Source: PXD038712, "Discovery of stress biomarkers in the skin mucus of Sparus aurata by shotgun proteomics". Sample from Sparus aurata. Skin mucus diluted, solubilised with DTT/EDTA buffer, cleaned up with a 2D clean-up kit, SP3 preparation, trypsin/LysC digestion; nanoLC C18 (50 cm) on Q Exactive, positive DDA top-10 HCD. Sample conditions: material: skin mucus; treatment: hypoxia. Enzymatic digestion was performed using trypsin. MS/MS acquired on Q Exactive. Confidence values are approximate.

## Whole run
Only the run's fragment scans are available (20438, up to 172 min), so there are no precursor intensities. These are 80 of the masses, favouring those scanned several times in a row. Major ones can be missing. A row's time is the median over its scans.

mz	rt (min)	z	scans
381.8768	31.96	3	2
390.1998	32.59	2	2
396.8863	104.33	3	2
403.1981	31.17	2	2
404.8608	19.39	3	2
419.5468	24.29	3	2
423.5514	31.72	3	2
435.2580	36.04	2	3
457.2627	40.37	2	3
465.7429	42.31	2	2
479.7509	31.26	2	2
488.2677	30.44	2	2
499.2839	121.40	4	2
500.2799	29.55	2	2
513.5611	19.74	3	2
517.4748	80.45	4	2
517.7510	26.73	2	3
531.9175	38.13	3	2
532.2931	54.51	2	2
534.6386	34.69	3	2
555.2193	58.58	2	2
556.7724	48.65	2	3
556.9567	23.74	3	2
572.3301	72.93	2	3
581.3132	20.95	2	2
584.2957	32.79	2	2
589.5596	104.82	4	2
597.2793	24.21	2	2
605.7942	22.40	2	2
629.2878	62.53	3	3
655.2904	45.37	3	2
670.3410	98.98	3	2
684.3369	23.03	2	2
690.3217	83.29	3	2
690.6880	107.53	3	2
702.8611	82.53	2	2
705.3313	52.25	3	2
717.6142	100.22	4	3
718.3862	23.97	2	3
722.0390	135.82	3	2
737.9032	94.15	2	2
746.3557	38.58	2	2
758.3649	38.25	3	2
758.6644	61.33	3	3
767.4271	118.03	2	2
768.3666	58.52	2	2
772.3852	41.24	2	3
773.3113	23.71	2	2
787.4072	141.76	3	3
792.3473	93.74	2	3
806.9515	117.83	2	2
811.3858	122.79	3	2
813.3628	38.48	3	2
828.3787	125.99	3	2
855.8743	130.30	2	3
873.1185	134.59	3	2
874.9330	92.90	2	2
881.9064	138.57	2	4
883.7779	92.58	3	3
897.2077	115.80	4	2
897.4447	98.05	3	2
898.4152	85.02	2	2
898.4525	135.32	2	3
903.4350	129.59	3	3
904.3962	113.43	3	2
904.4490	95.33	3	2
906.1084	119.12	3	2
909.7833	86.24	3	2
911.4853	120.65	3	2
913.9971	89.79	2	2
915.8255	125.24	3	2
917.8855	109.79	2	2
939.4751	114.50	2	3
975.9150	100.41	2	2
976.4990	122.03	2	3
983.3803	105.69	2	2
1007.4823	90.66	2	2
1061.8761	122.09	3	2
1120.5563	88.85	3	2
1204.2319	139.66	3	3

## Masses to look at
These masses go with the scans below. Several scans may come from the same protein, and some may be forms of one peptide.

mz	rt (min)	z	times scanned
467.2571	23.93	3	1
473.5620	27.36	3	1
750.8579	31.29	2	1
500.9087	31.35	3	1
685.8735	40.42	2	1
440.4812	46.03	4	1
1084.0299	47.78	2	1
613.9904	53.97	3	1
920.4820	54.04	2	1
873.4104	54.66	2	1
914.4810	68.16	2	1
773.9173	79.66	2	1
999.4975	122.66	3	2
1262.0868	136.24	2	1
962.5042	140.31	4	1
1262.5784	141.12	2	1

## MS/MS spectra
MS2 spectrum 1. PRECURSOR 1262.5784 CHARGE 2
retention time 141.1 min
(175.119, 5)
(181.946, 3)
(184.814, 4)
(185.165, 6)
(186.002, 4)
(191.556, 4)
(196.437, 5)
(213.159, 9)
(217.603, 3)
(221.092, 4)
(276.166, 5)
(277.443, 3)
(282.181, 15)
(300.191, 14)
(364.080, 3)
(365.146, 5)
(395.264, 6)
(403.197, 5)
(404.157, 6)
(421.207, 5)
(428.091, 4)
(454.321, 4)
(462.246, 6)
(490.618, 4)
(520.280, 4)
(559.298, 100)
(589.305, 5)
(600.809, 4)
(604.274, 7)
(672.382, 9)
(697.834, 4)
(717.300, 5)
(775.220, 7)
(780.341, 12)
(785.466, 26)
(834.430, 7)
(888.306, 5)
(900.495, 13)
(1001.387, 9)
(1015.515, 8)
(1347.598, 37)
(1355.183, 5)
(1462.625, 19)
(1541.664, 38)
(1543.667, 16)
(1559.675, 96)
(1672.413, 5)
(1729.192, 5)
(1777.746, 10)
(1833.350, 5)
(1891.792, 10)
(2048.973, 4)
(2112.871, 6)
Top candidate: IVSIGYNSMPN(+0.98)GC(+57.02)DDDLLPWTR
Confidence: high
Also possible: none in contention
From: Deoxycytidylate deaminase (A0A671VX37)
Assigned peaks:
y1: 175.119
a2: 185.165
b2: 213.159
int(GY): 221.092
y2: 276.166
b3-H2O: 282.181
b3: 300.191
int(YNS): 365.146
b4-H2O: 395.264
int(SIGY): 421.207
y3: 462.246
y4: 559.298
y5: 672.382
y13 2+: 780.341
y6: 785.466
b8: 834.430
y7: 900.495
y8: 1015.515
y11: 1347.598
y12: 1462.625
y13-H2O: 1541.664
y13: 1559.675
y15: 1777.746
y16: 1891.792

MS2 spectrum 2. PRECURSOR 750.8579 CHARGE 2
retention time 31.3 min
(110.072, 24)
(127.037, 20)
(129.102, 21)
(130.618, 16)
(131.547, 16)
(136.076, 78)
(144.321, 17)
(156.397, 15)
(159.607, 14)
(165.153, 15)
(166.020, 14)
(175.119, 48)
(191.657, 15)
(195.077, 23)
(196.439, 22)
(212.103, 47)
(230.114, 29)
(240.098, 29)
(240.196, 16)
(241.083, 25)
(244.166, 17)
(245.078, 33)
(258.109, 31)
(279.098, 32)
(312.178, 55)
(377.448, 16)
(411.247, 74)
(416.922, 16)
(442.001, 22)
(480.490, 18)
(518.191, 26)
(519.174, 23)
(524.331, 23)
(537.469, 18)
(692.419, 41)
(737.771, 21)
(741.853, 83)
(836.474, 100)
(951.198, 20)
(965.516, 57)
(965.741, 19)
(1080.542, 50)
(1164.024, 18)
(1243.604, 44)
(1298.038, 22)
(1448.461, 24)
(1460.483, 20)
Top candidate: QEYDESGPAIVHR
Confidence: high
Also possible: none in contention
From: Actin, non-muscle 6.2 (LOC115581364, A0A671UDE5)
Assigned peaks:
immonium H: 110.072
immonium Y: 136.076
y1: 175.119
a2: 230.114
b2-H2O: 240.098
b2-NH3: 241.083
int(DE): 245.078
b2: 258.109
int(YD): 279.098
y2: 312.178
y3: 411.247
b4-H2O: 518.191
b4-NH3: 519.174
y4: 524.331
y6: 692.419
parent-H2O 2+: 741.853
y8: 836.474
y9: 965.516
y10: 1080.542
y11: 1243.604

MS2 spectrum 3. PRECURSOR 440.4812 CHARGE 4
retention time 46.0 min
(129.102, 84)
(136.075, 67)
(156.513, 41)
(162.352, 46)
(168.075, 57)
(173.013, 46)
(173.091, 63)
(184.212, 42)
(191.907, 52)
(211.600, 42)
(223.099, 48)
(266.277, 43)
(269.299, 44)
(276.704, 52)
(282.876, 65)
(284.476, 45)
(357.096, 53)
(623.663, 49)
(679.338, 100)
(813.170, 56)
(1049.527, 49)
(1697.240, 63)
Top candidate: no peptide assigned

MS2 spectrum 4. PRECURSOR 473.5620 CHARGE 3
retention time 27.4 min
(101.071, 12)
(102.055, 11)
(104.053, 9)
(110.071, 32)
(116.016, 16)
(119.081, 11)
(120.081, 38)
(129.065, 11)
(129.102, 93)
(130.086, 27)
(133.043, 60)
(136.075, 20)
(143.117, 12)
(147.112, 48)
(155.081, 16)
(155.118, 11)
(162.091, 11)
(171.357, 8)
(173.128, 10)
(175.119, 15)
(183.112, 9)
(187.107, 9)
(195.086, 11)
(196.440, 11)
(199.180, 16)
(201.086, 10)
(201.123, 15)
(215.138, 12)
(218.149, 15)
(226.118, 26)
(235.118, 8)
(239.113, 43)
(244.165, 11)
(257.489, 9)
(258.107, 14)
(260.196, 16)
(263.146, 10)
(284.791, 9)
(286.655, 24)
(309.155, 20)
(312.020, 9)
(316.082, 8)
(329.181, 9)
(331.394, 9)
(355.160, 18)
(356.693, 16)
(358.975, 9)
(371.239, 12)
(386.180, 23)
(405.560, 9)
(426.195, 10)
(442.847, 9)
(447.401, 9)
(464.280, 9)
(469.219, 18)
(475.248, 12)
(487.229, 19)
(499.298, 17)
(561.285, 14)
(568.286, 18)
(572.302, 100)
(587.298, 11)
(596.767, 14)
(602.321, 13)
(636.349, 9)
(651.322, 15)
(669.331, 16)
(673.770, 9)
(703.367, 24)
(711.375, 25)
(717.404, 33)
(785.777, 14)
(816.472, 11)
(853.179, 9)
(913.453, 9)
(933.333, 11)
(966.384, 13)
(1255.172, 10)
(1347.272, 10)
Top candidate: THFTVTC(+57.02)PGAEAK
Confidence: high
Also possible: none in contention
From: Synaptophysin-like 2a (sypl2a, A0A671UBG5)
Assigned peaks:
immonium E: 102.055
immonium H: 110.071
immonium F: 120.081
y1-H2O: 129.102
y1-NH3: 130.086
immonium C(cam): 133.043
y1: 147.112
y2-NH3: 201.123
y2: 218.149
int(PGA): 226.118
b2: 239.113
int(GAE): 258.107
y6 2+: 286.655
y3-H2O: 329.181
int(PGAE): 355.160
b3: 386.180
int(PGAEA): 426.195
b4-H2O: 469.219
y5: 475.248
b4: 487.229
b5-H2O: 568.286
y6: 572.302
b6-H2O: 669.331

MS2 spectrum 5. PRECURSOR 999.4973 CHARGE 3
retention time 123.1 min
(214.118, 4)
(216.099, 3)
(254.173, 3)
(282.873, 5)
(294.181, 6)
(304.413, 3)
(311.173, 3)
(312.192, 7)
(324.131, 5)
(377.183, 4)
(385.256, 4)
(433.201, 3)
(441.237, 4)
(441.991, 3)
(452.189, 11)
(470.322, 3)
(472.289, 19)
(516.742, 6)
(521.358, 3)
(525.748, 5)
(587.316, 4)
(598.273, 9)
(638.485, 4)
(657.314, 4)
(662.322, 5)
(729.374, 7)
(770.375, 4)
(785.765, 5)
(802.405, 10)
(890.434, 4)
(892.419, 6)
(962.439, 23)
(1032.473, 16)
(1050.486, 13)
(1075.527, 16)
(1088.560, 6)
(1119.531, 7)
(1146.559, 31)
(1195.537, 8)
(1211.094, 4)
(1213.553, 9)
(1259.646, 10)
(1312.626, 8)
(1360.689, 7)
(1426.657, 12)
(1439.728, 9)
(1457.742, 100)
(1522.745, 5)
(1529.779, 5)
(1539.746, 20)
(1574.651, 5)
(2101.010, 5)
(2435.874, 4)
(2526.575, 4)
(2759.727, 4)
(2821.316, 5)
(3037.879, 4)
Top candidate: ADHQPLTEASYVNIPTIALC(+57.02)NTDSPLR
Confidence: high
Also possible: none in contention
From: Small ribosomal subunit protein uS2 (rpsa, Q4QY71)
Assigned peaks:
int(VN): 214.118
int(NT): 216.099
int(PLT-H2O): 294.181
int(PLT): 312.192
b3: 324.131
int(YVN): 377.183
y3: 385.256
int(PLTE): 441.237
b4: 452.189
y4: 472.289
b10-H2O 2+: 516.742
b10 2+: 525.748
y5: 587.316
b11-H2O 2+: 598.273
b6: 662.322
y13 2+: 729.374
b14 2+: 770.375
y7: 802.405
b8: 892.419
y8: 962.439
b10-H2O: 1032.473
b10: 1050.486
y9: 1075.527
y10: 1146.559
b11-H2O: 1195.537
b11: 1213.553
y11: 1259.646
b12: 1312.626
y12: 1360.689
b13: 1426.657
y13-H2O: 1439.728
y13: 1457.742
b14: 1539.746

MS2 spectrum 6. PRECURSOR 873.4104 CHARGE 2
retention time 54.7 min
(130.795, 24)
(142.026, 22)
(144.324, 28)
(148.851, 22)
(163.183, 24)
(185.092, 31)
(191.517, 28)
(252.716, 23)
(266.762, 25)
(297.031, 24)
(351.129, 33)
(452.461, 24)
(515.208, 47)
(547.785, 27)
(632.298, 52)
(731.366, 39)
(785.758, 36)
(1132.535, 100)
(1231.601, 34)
Top candidate: DPSSQVGAC(+57.02)IVNQENK
Confidence: fairly high
Also possible: none in contention
From: Deoxycytidylate deaminase (DCTD, A0A671VX20)
Assigned peaks:
a2: 185.092
b5: 515.208
y5: 632.298
y6: 731.366
y10: 1132.535
y11: 1231.601

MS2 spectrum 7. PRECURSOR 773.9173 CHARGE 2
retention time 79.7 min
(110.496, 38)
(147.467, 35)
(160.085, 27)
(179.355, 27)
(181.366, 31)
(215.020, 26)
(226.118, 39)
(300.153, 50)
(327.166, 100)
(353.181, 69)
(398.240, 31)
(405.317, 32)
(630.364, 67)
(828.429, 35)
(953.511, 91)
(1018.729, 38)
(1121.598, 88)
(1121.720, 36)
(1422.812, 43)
Top candidate: TPAGVPAPPEPLLC(+57.02)K
Confidence: fairly high
Also possible: none in contention
From: a variant or close relative of RNA binding motif, single stranded interacting protein 2a (LOC115583760, A0A671YEJ7)
Assigned peaks:
int(PAG): 226.118
b4: 327.166
y5: 630.364
y8: 953.511
y10: 1121.598

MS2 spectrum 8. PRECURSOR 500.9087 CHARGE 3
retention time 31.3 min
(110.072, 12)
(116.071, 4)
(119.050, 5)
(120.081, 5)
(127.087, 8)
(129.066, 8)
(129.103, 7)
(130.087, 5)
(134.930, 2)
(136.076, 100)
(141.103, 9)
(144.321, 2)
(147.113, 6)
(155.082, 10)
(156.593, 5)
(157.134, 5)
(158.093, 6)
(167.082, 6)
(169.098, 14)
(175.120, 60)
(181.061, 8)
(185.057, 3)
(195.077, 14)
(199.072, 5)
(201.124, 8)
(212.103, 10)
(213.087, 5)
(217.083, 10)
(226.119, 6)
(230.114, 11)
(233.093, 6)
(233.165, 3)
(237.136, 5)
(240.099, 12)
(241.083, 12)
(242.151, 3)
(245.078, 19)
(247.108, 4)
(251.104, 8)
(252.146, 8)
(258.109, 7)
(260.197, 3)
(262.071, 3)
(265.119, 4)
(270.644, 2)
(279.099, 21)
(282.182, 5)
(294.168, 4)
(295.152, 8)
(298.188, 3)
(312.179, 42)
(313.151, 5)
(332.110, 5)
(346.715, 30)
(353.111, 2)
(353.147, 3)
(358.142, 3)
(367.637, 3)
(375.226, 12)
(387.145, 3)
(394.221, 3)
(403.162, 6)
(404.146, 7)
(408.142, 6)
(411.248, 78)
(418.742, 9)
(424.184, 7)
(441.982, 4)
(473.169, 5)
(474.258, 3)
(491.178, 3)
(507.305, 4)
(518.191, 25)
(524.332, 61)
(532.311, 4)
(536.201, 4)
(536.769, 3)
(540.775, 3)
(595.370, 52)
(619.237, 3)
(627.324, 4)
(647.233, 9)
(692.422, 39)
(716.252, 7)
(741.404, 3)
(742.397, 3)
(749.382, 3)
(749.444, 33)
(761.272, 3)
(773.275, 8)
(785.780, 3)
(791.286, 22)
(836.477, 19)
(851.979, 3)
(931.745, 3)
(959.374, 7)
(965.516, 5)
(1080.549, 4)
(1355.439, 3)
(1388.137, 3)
The same neutral mass as scan 2, at another charge and at about the same time. The peaks in common include scan 2's y1, y2, y3, y4, y6, y8, y9 and y10.
Top candidate: QEYDESGPAIVHR
Confidence: high
Also possible: none in contention
From: Actin, non-muscle 6.2 (LOC115581364, A0A671UDE5)
Assigned peaks:
immonium H: 110.072
int(GP-CO): 127.087
immonium Y: 136.076
int(PA-CO): 141.103
int(GP): 155.082
y2 2+: 156.593
y1-NH3: 158.093
int(PA): 169.098
y1: 175.120
int(ES-H2O): 199.072
int(ES): 217.083
int(GPA): 226.119
a2: 230.114
int(VH): 237.136
b2-H2O: 240.099
b2-NH3: 241.083
int(DE): 245.078
int(YD-CO): 251.104
b2: 258.109
int(YD): 279.099
int(PAI): 282.182
y2-H2O: 294.168
y2-NH3: 295.152
y5 2+: 298.188
y2: 312.179
int(SGPA): 313.151
int(DES): 332.110
y6 2+: 346.715
y7 2+: 375.226
y3-NH3: 394.221
b3-H2O: 403.162
b3-NH3: 404.146
int(EYD): 408.142
y3: 411.248
y8 2+: 418.742
y9-H2O 2+: 474.258
y4-NH3: 507.305
b4-H2O: 518.191
y4: 524.332
b4: 536.201
y10 2+: 540.775
y5: 595.370
b5-H2O: 647.233
y6: 692.422
y7: 749.444
b7-H2O: 791.286
y8: 836.477
b9-H2O: 959.374
y9: 965.516
y10: 1080.549

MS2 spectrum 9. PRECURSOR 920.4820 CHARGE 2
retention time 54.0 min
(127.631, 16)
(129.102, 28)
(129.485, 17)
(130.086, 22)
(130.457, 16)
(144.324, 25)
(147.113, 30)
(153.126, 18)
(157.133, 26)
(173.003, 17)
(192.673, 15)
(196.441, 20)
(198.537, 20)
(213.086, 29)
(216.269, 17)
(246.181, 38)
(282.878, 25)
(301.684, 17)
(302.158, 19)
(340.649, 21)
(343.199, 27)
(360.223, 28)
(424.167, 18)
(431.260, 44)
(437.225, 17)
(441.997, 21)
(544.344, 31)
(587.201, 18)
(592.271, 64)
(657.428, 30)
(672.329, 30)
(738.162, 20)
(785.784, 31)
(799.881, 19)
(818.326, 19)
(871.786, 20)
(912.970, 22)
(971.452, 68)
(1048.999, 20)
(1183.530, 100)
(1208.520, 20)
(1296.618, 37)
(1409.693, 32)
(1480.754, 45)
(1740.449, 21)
Top candidate: AISREDANNPDILANVK
Confidence: high
Also possible: none in contention
From: RRM domain-containing protein (A0A671Y6Y4)
Assigned peaks:
y1-H2O: 129.102
y1-NH3: 130.086
y1: 147.113
a2: 157.133
int(PD): 213.086
y2: 246.181
y3-NH3: 343.199
y3: 360.223
y4: 431.260
y5: 544.344
b11 2+: 592.271
y6: 657.428
b6: 672.329
b9: 971.452
b11: 1183.530
b12: 1296.618
b13: 1409.693

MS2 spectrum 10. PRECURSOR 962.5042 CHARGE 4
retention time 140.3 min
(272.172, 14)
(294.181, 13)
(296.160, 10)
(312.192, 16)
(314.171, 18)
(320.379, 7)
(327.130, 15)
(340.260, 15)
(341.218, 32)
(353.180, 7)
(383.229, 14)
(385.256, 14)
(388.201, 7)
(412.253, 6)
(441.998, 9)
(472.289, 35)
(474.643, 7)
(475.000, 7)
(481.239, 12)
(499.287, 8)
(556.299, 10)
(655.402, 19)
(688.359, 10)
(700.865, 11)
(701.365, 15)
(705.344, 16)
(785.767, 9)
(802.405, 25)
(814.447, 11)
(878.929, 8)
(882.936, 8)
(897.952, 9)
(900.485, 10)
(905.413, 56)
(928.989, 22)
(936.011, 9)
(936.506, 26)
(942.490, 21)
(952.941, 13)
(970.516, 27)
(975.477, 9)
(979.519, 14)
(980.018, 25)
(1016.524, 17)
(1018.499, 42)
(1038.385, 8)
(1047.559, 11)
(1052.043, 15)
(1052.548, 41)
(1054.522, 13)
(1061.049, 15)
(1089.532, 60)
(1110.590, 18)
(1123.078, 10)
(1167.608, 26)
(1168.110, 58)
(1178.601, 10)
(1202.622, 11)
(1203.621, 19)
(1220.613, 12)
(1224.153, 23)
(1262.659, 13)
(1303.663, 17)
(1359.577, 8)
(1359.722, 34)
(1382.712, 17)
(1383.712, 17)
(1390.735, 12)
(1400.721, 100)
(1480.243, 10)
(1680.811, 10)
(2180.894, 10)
Against scan 5, this peptide measures about 850.52 Da heavier. The peaks in common include scan 5's y3, y4 and y7.
Top candidate: LLIVTDPRADHQPLTEASYVNIPTIALCNTDSPLR
Confidence: high
Also possible: none in contention
From: Small ribosomal subunit protein uS2 (rpsa, Q4QY71)
Assigned peaks:
int(PLT-H2O): 294.181
int(PLT): 312.192
b3: 340.260
int(PTIA): 383.229
y3: 385.256
y4: 472.289
b6: 655.402
y6: 688.359
y13 2+: 700.865
y13 2+ isotope: 701.365
int(PRADHQ): 705.344
y7: 802.405
b16 2+: 900.485
y8: 905.413
b17 2+: 936.011
b18-H2O 2+: 970.516
b18 2+: 979.519
b18 2+ isotope: 980.018
y9: 1018.499
b19-H2O 2+: 1052.043
b19-NH3 2+: 1052.548
b19 2+: 1061.049
y10: 1089.532
b20 2+: 1110.590
b21 2+: 1167.608
b21 2+ isotope: 1168.110
y11: 1202.622
b22 2+: 1224.153
y12: 1303.663
y13-H2O: 1382.712
y13-H2O isotope: 1383.712
y13: 1400.721

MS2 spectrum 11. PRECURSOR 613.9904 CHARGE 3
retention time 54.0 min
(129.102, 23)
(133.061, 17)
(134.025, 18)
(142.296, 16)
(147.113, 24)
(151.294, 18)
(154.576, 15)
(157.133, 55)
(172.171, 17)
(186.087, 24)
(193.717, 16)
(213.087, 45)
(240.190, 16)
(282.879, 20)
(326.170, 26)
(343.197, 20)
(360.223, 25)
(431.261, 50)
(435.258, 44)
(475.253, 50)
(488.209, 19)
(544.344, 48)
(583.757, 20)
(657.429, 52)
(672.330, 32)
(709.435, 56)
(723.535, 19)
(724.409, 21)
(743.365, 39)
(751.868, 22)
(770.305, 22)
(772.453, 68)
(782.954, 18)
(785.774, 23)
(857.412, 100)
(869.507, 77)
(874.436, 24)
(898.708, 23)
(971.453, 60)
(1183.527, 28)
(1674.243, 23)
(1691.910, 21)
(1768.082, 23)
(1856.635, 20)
The same neutral mass as scan 9, in a different charge state and at about the same time. The peaks in common include that scan's b6, b9, b11, y1, y3, y4, y5 and y6.
Top candidate: AISREDANNPDILANVK
Confidence: high
Also possible: none in contention
From: RRM domain-containing protein (A0A671Y6Y4)
Assigned peaks:
y1-H2O: 129.102
y1: 147.113
a2: 157.133
int(AN): 186.087
int(PD): 213.087
int(PDI): 326.170
y3-NH3: 343.197
y3: 360.223
y4: 431.261
y8 2+: 435.258
int(SRED): 488.209
y5: 544.344
b11-NH3 2+: 583.757
y6: 657.429
b6: 672.330
b7: 743.365
y7: 772.453
b8: 857.412
y8: 869.507
b9: 971.453
b11: 1183.527

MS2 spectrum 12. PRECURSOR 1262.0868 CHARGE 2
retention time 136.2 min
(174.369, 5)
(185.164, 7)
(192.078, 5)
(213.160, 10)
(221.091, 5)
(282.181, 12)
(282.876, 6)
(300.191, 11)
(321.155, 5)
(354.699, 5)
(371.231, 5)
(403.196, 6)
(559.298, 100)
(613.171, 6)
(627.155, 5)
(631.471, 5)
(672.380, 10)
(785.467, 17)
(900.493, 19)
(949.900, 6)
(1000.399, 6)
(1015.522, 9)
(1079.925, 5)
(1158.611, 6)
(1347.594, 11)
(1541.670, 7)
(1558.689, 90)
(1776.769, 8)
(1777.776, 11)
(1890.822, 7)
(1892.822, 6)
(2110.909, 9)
Compared with scan 1, the neutral mass is about 0.98 Da lighter. Shared peaks include scan 1's b2, b3, y4, y5, y6, y7, y8 and y11. Moved by the same mass: that scan's y13 to 1558.689, y15 to 1776.769, y16 to 1890.822.
Top candidate: IVSIGYNSMPNGC(+57.02)DDDLLPWTR
Confidence: high
Also possible: none in contention
From: Deoxycytidylate deaminase (A0A671VX37)
Assigned peaks:
a2: 185.164
b2: 213.160
int(GY): 221.091
b3-H2O: 282.181
b3: 300.191
y4: 559.298
y5: 672.380
y6: 785.467
y7: 900.493
y8: 1015.522
y11: 1347.594
y13-NH3: 1541.670
y13: 1558.689
y15: 1776.769
y15 isotope: 1777.776
y16: 1890.822
y18: 2110.909

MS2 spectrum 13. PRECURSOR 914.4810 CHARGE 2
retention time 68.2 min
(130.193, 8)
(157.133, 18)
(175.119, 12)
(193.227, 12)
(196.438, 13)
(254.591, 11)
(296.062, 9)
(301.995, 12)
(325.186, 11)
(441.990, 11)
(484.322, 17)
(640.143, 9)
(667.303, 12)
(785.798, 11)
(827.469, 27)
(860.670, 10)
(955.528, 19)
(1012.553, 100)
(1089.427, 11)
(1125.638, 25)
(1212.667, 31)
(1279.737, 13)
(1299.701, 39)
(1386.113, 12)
Top candidate: AISADASSIGGAGAQSPVLR
Confidence: fairly high
Also possible: none in contention
From: Polypyrimidine tract-binding protein 1 (PTBP1, A0A671YY51)
Assigned peaks:
a2: 157.133
y1: 175.119
b4-H2O: 325.186
y4: 484.322
y8: 827.469
y10: 955.528
y11: 1012.553
y12: 1125.638
y13: 1212.667
y14: 1299.701

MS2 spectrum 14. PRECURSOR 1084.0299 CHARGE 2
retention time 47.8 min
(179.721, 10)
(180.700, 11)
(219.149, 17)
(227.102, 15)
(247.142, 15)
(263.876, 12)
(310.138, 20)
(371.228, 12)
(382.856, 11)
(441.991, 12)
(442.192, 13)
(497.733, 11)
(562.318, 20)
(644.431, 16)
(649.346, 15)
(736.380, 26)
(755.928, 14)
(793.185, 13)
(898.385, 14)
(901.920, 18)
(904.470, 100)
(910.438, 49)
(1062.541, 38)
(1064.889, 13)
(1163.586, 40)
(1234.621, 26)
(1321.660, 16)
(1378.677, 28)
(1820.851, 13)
Top candidate: VFTPETNGSATGTPASSSSQLK
Confidence: high
Also possible: none in contention
From: LIM domain and actin binding 1a (lima1a, A0A671V9S8)
Assigned peaks:
a2: 219.149
int(PE): 227.102
b2: 247.142
y3-NH3: 371.228
int(PETN): 442.192
y5: 562.318
y6: 649.346
y7: 736.380
y19-NH3 2+: 901.920
y9: 904.470
y19 2+: 910.438
y11: 1062.541
y12: 1163.586
y13: 1234.621
y14: 1321.660
y15: 1378.677

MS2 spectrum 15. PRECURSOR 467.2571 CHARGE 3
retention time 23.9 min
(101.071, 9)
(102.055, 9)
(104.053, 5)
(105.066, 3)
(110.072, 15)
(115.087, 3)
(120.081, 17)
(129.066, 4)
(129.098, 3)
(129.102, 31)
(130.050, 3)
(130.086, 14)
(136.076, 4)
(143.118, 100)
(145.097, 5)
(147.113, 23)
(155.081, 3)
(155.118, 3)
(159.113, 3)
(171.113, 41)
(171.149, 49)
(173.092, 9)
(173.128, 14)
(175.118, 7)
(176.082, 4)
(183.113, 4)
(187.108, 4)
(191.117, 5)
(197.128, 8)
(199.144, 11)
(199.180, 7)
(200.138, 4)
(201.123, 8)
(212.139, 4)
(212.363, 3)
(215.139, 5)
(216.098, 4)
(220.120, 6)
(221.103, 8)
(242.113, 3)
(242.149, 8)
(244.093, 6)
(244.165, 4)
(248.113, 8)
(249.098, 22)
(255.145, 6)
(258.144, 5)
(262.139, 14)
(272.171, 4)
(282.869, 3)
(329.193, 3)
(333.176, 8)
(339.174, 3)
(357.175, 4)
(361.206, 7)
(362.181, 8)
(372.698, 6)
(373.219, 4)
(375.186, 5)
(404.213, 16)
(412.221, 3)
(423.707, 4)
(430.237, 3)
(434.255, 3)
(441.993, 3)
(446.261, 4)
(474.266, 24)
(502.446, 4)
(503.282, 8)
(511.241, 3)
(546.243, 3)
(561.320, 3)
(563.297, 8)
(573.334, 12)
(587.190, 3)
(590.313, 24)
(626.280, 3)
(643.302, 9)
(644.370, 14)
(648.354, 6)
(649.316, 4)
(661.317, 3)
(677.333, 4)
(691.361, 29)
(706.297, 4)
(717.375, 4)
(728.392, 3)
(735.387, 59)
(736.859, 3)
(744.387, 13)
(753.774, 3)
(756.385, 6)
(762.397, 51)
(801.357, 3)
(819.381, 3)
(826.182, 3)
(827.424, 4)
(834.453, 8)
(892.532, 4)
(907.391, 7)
Top candidate: KAEQEGIAVTTPR
Confidence: fairly high
Also possible: none in contention
From: Coiled-coil domain containing 9 (CCDC9, A0A671WIB6)
Assigned peaks:
immonium Q: 101.071
immonium E: 102.055
y1: 175.118
b2-NH3: 183.113
b2: 200.138
b4-H2O 2+: 220.120
y2-NH3: 255.145
y2: 272.171
y3: 373.219
y4: 474.266
y5: 573.334
b6-NH3: 626.280
b6: 643.302
y6: 644.370
a7: 728.392
b7: 756.385
b8: 827.424
Likely also present: VVSSSIVDK, 2+, precursor 467.27. Ions: y1 147.113, b2 199.144, y2 262.139, y3 361.206, y5 561.320, y6 648.354, y7 735.387, y8 834.453

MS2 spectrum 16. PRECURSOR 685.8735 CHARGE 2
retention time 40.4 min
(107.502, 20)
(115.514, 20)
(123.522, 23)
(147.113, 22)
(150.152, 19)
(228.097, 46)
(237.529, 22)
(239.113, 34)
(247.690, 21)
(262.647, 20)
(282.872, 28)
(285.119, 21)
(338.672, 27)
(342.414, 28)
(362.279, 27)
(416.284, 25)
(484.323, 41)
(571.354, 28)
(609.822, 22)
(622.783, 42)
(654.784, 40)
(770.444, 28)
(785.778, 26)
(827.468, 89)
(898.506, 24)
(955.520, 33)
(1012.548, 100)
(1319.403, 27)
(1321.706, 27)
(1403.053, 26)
Against scan 13, the neutral mass is about 457.21 Da lighter. The peaks in common include scan 13's y4, y8, y10 and y11.
Top candidate: ASSIGGAGAQSPVLR
Confidence: high
Also possible: none in contention
From: Polypyrimidine tract-binding protein 1 (PTBP1, A0A671YY51)
Assigned peaks:
b3-H2O: 228.097
y4: 484.323
y5: 571.354
y7: 770.444
y8: 827.468
y9: 898.506
y10: 955.520
y11: 1012.548

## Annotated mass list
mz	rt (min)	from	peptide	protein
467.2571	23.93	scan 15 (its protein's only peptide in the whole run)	KAEQEGIAVTTPR	CCDC9 (rests on one peptide)
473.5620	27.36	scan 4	THFTVTC(+57.02)PGAEAK	sypl2a
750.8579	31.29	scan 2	QEYDESGPAIVHR	Actin, non-muscle 6.2 (A0A671UDE5)
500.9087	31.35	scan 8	QEYDESGPAIVHR	Actin, non-muscle 6.2 (A0A671UDE5)
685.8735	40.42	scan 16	ASSIGGAGAQSPVLR	PTBP1
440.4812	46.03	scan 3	unlabelled	-
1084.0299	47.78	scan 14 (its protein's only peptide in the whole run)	VFTPETNGSATGTPASSSSQLK	lima1a (rests on one peptide)
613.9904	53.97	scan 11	AISREDANNPDILANVK	RRM domain-containing protein (A0A671Y6Y4)
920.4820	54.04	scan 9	AISREDANNPDILANVK	RRM domain-containing protein (A0A671Y6Y4)
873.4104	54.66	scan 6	DPSSQVGAC(+57.02)IVNQENK	DCTD
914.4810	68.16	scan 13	AISADASSIGGAGAQSPVLR	PTBP1
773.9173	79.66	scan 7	TPAGVPAPPEPLLC(+57.02)K	a variant or close relative of RNA binding motif, single stranded interacting protein 2a (A0A671YEJ7)
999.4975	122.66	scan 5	ADHQPLTEASYVNIPTIALC(+57.02)NTDSPLR	rpsa
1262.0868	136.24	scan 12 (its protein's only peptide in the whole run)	IVSIGYNSMPNGC(+57.02)DDDLLPWTR	Deoxycytidylate deaminase (A0A671VX37) (rests on one peptide)
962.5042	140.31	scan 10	LLIVTDPRADHQPLTEASYVNIPTIALCNTDSPLR	rpsa
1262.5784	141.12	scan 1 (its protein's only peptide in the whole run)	IVSIGYNSMPN(+0.98)GC(+57.02)DDDLLPWTR	Deoxycytidylate deaminase (A0A671VX37) (rests on one peptide)

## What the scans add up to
- Scans 5 and 10: 2 peptides of Small ribosomal subunit protein uS2 (rpsa, Q4QY71). These scans cover residues 121-155 of its 304 residues.
- Scans 13 and 16: 2 peptides of Polypyrimidine tract-binding protein 1 (PTBP1, A0A671YY51). These scans cover residues 179-198 of its 575 residues.